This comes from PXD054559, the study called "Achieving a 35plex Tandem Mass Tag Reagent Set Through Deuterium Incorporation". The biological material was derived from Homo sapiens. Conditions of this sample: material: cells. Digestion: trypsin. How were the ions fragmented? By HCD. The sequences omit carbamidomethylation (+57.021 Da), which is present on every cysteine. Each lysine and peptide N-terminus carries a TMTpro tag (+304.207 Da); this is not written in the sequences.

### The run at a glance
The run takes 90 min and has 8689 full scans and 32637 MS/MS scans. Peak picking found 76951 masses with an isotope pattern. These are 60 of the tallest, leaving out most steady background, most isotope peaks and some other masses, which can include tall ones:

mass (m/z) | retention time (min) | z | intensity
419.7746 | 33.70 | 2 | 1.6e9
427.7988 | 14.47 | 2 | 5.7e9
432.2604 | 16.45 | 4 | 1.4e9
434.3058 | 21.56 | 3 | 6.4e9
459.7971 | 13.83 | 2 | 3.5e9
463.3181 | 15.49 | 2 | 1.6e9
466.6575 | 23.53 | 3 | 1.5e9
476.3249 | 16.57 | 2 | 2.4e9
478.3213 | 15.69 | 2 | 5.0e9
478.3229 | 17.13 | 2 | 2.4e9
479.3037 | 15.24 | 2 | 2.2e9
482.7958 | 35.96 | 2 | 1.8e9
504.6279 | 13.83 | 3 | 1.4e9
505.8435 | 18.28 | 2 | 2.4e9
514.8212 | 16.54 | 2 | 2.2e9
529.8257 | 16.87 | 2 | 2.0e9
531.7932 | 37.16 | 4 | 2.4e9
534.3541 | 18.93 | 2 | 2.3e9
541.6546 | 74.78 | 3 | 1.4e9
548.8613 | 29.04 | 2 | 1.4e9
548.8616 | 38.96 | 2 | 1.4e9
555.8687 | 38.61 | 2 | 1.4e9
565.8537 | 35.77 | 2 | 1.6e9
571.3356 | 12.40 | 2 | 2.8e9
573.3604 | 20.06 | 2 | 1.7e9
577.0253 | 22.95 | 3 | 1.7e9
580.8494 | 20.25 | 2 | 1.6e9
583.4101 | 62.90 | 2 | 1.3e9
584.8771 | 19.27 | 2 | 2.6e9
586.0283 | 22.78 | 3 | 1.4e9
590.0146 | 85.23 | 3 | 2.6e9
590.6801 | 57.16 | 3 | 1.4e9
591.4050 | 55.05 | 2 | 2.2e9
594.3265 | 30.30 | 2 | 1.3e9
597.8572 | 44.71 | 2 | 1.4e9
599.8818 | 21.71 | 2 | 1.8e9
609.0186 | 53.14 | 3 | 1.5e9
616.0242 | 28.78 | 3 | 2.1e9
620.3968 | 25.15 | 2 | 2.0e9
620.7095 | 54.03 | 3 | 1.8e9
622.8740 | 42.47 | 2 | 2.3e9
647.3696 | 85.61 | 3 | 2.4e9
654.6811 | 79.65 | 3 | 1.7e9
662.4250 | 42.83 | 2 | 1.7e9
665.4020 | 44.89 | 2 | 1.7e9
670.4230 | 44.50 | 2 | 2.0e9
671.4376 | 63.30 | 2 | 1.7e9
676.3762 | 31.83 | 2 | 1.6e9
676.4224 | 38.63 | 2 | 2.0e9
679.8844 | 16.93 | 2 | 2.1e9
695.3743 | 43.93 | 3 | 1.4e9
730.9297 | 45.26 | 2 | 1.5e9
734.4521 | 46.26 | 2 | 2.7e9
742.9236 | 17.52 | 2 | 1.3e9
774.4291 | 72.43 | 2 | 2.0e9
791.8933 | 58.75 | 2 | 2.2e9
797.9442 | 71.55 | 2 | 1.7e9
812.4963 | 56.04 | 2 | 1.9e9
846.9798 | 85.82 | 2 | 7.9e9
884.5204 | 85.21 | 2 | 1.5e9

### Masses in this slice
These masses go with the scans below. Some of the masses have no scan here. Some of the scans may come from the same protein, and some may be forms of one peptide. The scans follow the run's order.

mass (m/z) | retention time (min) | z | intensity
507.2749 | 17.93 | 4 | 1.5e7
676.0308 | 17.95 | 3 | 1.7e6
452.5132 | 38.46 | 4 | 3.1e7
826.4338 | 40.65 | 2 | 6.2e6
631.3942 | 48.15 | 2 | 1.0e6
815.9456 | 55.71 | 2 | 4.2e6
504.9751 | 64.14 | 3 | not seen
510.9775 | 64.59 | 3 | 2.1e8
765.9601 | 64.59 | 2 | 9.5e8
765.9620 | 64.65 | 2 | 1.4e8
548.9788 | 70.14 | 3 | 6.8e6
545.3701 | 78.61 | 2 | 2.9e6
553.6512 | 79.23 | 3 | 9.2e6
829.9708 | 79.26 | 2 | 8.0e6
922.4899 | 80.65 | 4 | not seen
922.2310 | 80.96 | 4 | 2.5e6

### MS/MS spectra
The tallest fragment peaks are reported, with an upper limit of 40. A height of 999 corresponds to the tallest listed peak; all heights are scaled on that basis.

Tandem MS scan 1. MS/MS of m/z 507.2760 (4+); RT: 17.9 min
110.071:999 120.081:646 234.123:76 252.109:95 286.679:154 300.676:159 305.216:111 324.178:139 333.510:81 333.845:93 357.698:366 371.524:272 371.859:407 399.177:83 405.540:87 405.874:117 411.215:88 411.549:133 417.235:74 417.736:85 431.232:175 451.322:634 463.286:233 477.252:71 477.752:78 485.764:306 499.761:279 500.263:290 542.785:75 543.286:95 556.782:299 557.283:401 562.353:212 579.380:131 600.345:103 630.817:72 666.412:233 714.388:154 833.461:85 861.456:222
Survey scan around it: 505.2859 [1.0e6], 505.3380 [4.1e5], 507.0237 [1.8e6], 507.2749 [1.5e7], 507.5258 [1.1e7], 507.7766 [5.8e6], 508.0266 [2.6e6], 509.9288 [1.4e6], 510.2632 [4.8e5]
Fragment annotation: {"y_1+ +K": 451.322, "y_2+ +Q": 579.380, "y_3+ +S": 666.412, "b_2+ +GT": 463.286, "b_3+ +H": 600.345, "b_3++": 300.676, "b_4+ +N": 714.388, "b_4++": 357.698, "b_5+ +F": 861.456, "b_5++": 431.232, "b_6++ +H": 499.761, "b_6+++": 333.510, "b_7++ +N": 556.782, "b_7+++": 371.524, "y_2-NH3+": 562.353, "a_5+": 833.461, "internal HN": 252.109, "internal HNF": 399.177, "immonium H": 110.071, "immonium F": 120.081, "intact tag": 305.216, "b_6+++ isotope": 333.845, "b_6++ isotope": 500.263, "b_7++ isotope": 557.283}
Candidates: {"GTHNFHNFTSQK": 0.99}

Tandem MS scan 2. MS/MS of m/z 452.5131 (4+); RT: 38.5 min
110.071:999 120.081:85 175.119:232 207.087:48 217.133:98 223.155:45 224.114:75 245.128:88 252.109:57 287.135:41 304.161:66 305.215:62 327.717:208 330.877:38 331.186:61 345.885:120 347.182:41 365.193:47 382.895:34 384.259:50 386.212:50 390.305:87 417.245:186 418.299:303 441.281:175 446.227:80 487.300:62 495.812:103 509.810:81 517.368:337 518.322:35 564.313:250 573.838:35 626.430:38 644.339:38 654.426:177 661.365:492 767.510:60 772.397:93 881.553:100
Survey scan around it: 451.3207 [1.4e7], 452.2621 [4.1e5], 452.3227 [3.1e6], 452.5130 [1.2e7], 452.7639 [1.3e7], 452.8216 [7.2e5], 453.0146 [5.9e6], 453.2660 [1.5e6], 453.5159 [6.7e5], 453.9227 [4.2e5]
Fragment annotation: {"y_1+ +R": 175.119, "y_2+ +E": 304.161, "y_3+ +L": 417.245, "y_4+ +F": 564.313, "y_5+ +P": 661.365, "y_5++": 331.186, "b_1+ +I": 418.299, "b_2+ +V": 517.368, "b_3+ +H": 654.426, "b_3++": 327.717, "b_4+ +I": 767.510, "b_4++": 384.259, "b_5+ +N": 881.553, "b_5++": 441.281, "b_6++ +H": 509.810, "b_7++ +Q": 573.838, "b_7+++": 382.895, "y_2-NH3+": 287.135, "y_5-NH3+": 644.339, "y_6-NH3+": 772.397, "y_6-H2O++": 386.212, "a_1+": 390.305, "a_3+": 626.430, "internal PF-CO": 217.133, "internal NH-CO": 224.114, "internal PF": 245.128, "internal NH": 252.109, "internal HIN": 365.193, "immonium H": 110.071, "immonium F": 120.081, "intact tag": 305.215}
Candidates: {"IVHINHQPFLER": 0.99}

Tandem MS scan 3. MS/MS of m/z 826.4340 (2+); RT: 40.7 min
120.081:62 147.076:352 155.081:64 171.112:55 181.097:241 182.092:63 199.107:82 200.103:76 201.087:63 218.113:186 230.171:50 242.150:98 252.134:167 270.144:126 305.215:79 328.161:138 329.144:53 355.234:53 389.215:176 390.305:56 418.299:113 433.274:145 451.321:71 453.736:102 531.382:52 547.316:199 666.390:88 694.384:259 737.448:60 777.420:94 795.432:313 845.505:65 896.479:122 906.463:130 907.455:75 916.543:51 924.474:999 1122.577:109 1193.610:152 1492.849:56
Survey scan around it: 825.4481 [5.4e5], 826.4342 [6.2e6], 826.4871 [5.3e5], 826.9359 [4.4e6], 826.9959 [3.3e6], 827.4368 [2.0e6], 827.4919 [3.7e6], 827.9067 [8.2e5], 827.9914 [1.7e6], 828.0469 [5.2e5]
Fragment annotation: {"y_1+ +Q": 147.076, "y_2+ +A": 218.113, "b_1+ +Q": 433.274, "b_2+ +N": 547.316, "b_3+ +F": 694.384, "b_4+ +T": 795.432, "b_5+ +E": 924.474, "b_7+ +PT": 1122.577, "b_8+ +A": 1193.610, "y_2-H2O+": 200.103, "y_2-NH3+": 201.087, "y_3-H2O+": 328.161, "y_3-NH3+": 329.144, "b_4-H2O+": 777.420, "b_5-H2O+": 906.463, "b_5-NH3+": 907.455, "a_3+": 666.390, "a_5+": 896.479, "internal PT-CO": 171.112, "internal PT-H2O": 181.097, "internal PT": 199.107, "internal IQ": 242.150, "internal PTA-H2O": 252.134, "internal PTA": 270.144, "immonium F": 120.081, "intact tag": 305.215}
Candidates: {"QNFTEPTAIQAQ": 0.99}

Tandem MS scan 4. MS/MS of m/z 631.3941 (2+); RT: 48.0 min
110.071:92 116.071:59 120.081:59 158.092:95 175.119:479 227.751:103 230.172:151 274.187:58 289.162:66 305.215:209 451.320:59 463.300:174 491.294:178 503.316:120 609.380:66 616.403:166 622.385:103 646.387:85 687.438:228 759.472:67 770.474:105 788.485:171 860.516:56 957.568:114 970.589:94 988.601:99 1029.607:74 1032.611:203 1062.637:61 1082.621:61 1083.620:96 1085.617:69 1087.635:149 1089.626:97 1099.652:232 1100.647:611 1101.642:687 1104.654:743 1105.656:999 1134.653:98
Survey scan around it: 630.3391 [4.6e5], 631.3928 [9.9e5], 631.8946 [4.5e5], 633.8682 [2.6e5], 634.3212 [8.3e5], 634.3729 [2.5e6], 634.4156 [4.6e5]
Fragment annotation: {"y_1+ +R": 175.119, "y_2+ +V": 274.187, "y_6+": 646.387, "y_7+ +L": 759.472, "y_8+ +T": 860.516, "b_2+ +PT": 503.316, "b_3+ +L": 616.403, "b_4+ +A": 687.438, "b_5+ +T": 788.485, "b_7+ +LS": 988.601, "y_1-NH3+": 158.092, "b_5-H2O+": 770.474, "b_7-H2O+": 970.589, "parent-H2O++": 622.385, "intact tag": 305.215}
Candidates: {"PTLATLSVR": 0.99}

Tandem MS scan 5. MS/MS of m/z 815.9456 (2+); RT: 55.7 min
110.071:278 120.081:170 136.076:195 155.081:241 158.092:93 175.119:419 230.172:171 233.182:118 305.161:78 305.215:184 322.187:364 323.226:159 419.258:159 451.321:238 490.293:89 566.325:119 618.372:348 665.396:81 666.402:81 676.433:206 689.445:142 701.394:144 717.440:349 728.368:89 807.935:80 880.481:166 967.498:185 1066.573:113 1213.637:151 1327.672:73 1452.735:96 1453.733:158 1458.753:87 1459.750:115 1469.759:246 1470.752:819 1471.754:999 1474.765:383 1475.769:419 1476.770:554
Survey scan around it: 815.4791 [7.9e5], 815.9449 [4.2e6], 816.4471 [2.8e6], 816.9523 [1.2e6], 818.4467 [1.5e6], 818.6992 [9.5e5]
Fragment annotation: {"y_1+ +R": 175.119, "y_2+ +F": 322.187, "b_1+ +N": 419.258, "b_2+ +F": 566.325, "b_3+ +V": 665.396, "b_6+ +SAG": 880.481, "y_1-NH3+": 158.092, "y_2-NH3+": 305.161, "immonium F": 120.081, "intact tag": 305.215}
Candidates: {"NFVSAGIQTSFR": 0.99}

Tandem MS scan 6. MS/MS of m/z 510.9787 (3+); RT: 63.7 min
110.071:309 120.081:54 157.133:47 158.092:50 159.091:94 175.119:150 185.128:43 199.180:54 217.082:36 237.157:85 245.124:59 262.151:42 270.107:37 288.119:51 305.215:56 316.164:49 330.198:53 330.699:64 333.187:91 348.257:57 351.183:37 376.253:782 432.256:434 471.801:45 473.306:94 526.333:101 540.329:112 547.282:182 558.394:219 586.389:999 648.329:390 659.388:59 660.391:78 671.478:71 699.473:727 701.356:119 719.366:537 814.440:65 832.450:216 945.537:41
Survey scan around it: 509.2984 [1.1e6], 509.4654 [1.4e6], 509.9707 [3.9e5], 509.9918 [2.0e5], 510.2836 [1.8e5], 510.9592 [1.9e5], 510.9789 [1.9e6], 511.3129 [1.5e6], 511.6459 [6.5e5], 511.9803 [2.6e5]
Fragment annotation: {"y_1+ +R": 175.119, "y_2+ +S": 262.151, "y_3+ +A": 333.187, "y_4+ +V": 432.256, "y_5+ +D": 547.282, "y_6+ +T": 648.329, "y_7+ +A": 719.366, "y_8+ +I": 832.450, "y_9+ +L": 945.537, "b_1+ +A": 376.253, "b_2+ +P": 473.306, "b_3+ +I": 586.389, "b_4+ +L": 699.473, "y_1-NH3+": 158.092, "y_2-NH3+": 245.124, "y_3-NH3+": 316.164, "y_7-H2O+": 701.356, "y_7-H2O++": 351.183, "y_8-H2O+": 814.440, "a_1+": 348.257, "a_3+": 558.394, "a_4+": 671.478, "internal IA-CO": 157.133, "internal IA": 185.128, "internal TD": 217.082, "internal ATD-H2O": 270.107, "internal ATD": 288.119, "intact tag": 305.215}
Candidates: {"APILIATDVASR": 0.99}

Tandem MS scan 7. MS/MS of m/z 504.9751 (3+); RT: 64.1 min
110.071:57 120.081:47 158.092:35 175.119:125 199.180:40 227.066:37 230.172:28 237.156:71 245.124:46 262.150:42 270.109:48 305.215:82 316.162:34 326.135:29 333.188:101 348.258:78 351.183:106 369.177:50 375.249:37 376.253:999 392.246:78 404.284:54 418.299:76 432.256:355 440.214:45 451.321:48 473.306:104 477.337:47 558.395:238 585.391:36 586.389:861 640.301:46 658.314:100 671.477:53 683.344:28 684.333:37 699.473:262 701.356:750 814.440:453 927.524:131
Compared with scan 6, the neutral mass is about 18.01 Da lighter. The peaks in common include scan 6's b_1+, b_2+, b_3+, b_4+, y_1+, y_2+, y_3+ and y_4+. Moved by the same mass: that scan's y_7+ to 701.356, y_8+ to 814.440, y_9+ to 927.524.
Fragment annotation: {"y_1+ +R": 175.119, "y_2+ +S": 262.150, "y_3+ +A": 333.188, "y_4+ +V": 432.256, "y_7+ +AT[Dehydrated]D": 701.356, "y_7++": 351.183, "y_8+ +I": 814.440, "y_9+ +L": 927.524, "b_1+ +A": 376.253, "b_2+ +P": 473.306, "b_3+ +I": 586.389, "b_4+ +L": 699.473, "y_1-NH3+": 158.092, "y_2-NH3+": 245.124, "y_3-NH3+": 316.162, "y_7-H2O+": 683.344, "y_7-NH3+": 684.333, "a_1+": 348.258, "a_3+": 558.395, "a_4+": 671.477, "internal AT[Dehydrated]D": 270.109, "internal AT[Dehydrated]DV": 369.177, "intact tag": 305.215}
Candidates: {"APILIAT[Dehydrated]DVASR": 0.65, "APILIATD[Dehydrated]VASR": 0.25}

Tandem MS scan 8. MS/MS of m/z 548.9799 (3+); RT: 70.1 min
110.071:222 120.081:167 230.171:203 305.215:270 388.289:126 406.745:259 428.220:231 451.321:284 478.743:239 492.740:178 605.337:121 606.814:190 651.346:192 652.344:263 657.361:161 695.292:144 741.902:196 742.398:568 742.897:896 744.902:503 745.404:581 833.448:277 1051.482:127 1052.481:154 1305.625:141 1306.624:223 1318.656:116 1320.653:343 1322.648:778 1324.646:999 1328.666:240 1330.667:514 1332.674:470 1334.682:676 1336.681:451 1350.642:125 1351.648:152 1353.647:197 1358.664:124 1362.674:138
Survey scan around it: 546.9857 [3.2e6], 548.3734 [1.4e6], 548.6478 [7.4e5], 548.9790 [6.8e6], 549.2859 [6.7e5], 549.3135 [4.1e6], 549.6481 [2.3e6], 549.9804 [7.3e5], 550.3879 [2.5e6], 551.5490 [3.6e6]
Fragment annotation: {"y_1+ +K": 451.321, "y_4++ +E[Cation:Na]LP": 406.745, "b_2+ +WN": 605.337, "b_4+ +LD": 833.448, "intact tag": 305.215}
Candidates: {"WNLDELPK and a sodium ion in place of a proton (+21.982 Da), position not fixed by the fragments": 0.30}

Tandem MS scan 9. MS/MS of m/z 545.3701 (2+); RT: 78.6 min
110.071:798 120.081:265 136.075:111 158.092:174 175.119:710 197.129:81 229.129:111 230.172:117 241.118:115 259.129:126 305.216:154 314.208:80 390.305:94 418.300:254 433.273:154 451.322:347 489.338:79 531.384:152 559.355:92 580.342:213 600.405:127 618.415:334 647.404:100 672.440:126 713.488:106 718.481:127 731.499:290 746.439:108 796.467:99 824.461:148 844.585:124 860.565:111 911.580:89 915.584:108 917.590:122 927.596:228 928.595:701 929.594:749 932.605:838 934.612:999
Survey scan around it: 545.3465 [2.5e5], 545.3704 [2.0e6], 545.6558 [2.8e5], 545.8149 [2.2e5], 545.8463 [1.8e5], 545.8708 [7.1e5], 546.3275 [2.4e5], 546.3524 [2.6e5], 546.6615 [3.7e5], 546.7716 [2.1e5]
Fragment annotation: {"y_1+ +R": 175.119, "y_5+": 559.355, "y_6+ +I": 672.440, "b_1+ +L": 418.300, "b_2+ +I": 531.384, "b_3+ +S": 618.415, "b_4+ +L": 731.499, "b_5+ +L": 844.585, "y_1-NH3+": 158.092, "y_2-NH3+": 229.129, "b_3-H2O+": 600.405, "b_4-H2O+": 713.488, "a_1+": 390.305, "internal ISL": 314.208, "intact tag": 305.216}
Candidates: {"LISLLAR": 0.99}

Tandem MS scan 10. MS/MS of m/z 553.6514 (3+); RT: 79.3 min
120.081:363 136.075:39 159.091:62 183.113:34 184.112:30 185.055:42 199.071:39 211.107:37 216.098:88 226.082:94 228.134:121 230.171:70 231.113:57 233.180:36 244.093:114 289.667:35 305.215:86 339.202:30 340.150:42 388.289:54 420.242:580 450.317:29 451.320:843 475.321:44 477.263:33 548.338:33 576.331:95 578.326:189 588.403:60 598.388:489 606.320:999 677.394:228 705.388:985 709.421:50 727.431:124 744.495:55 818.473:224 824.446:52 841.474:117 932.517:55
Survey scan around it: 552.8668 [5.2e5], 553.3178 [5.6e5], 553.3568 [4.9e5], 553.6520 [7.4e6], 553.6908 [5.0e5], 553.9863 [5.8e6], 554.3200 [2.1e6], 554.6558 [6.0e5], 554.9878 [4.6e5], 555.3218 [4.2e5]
Fragment annotation: {"y_1+ +K": 451.320, "y_2+ +F": 598.388, "y_3+ +E": 727.431, "y_4+ +N": 841.474, "b_1+ +D": 420.242, "b_2+ +W": 606.320, "b_3+ +V": 705.388, "b_4+ +L": 818.473, "b_5+ +N": 932.517, "y_3-H2O+": 709.421, "y_4-NH3+": 824.446, "a_2+": 578.326, "a_3+": 677.394, "internal NE-CO": 216.098, "internal NE-H2O": 226.082, "internal LN": 228.134, "internal NE": 244.093, "immonium F": 120.081, "immonium W": 159.091, "intact tag": 305.215}
Candidates: {"DWVLNEFK": 0.99}

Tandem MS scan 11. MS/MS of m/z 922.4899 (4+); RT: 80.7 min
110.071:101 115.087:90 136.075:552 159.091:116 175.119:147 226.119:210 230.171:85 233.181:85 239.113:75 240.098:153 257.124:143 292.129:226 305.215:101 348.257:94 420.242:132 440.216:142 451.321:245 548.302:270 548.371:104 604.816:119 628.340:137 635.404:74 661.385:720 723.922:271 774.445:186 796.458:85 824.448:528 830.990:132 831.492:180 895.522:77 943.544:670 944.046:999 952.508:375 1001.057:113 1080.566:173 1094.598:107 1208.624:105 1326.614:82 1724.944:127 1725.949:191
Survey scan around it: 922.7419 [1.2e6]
Fragment annotation: {"y_1+ +K": 451.321, "y_10++": 723.922, "y_11++ +T": 774.445, "y_12++ +L": 830.990, "y_14++ +PQ": 943.544, "y_15++ +D": 1001.057, "b_1+ +D": 420.242, "b_2+ +Q": 548.302, "b_3+ +L": 661.385, "b_4+ +Y": 824.448, "b_5+ +Q": 952.508, "b_6+ +Q": 1080.566, "b_7+ +Q": 1208.624, "a_4+": 796.458, "internal PQ": 226.119, "internal QQ": 257.124, "internal YQ": 292.129, "immonium Y": 136.075, "immonium W": 159.091, "intact tag": 305.215, "y_12++ isotope": 831.492, "y_14++ isotope": 944.046}
Candidates: {"DQLYQQQYQWDPQLTPARPQGLFEK as its M+1 isotope": 0.98}

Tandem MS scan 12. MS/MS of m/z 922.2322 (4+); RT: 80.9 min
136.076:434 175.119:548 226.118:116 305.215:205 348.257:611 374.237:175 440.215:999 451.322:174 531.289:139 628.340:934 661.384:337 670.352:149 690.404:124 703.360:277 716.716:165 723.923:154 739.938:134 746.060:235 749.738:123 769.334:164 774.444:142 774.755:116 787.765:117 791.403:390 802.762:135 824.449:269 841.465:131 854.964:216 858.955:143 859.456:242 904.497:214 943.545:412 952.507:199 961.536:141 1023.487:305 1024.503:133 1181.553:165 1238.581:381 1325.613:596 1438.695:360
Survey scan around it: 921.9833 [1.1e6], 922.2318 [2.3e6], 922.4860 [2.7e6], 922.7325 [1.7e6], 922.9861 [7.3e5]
Fragment annotation: {"y_1+ +K": 451.322, "y_10++": 723.923, "y_11++ +T": 774.444, "y_14++ +PQL": 943.545, "b_3+ +DQL": 661.384, "b_4+ +Y": 824.449, "b_5+ +Q": 952.507, "immonium Y": 136.076, "intact tag": 305.215}
Candidates: {"DQLYQQQYQWDPQLTPARPQGLFEK": 0.90}

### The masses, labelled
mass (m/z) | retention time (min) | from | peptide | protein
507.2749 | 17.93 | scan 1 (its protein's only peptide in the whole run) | GTHNFHNFTSQK | PUS1 (rests on one peptide)
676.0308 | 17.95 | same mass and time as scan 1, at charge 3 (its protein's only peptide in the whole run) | GTHNFHNFTSQK | PUS1 (rests on one peptide)
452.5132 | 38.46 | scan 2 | IVHINHQPFLER | DDX5
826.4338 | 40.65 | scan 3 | QNFTEPTAIQAQ | DDX5
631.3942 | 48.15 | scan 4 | PTLATLSVR | NISCH
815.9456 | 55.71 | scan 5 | NFVSAGIQTSFR | DDX5
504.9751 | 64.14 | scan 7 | APILIAT[Dehydrated]DVASR (site uncertain) | DDX5 (or a close relative)
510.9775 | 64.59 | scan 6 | APILIATDVASR | DDX5 (or a close relative)
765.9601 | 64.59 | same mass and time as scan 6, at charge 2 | APILIATDVASR | DDX5 (or a close relative)
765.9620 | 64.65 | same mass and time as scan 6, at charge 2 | APILIATDVASR | DDX5 (or a close relative)
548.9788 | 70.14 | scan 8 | WNLDELPK plus a sodium ion in place of a proton (+21.982 Da), site not determined (only a guess) | DDX5, if the peptide is right
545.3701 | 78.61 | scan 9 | LISLLAR | NISCH
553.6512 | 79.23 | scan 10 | DWVLNEFK | DDX5
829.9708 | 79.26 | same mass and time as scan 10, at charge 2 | DWVLNEFK | DDX5
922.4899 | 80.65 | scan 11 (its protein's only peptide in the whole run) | DQLYQQQYQWDPQLTPARPQGLFEK as its M+1 isotope | FAM83H (rests on one peptide)
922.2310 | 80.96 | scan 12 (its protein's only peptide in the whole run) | DQLYQQQYQWDPQLTPARPQGLFEK | FAM83H (rests on one peptide)

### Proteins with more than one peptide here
- Scans 2, 3, 5, 6, 7 and 10: 5 peptides of Probable ATP-dependent RNA helicase DDX5 (DDX5, P17844). These scans cover residues 112-123, 153-164, 381-388, 392-403 and 548-559 of its 614 residues. 1 of the peptides could also come from a close relative. Scan 8 may belong here too.
- Scans 4 and 9: 2 peptides of Nischarin (NISCH, Q9Y2I1). These scans cover residues 240-248 and 1482-1488 of its 1504 residues.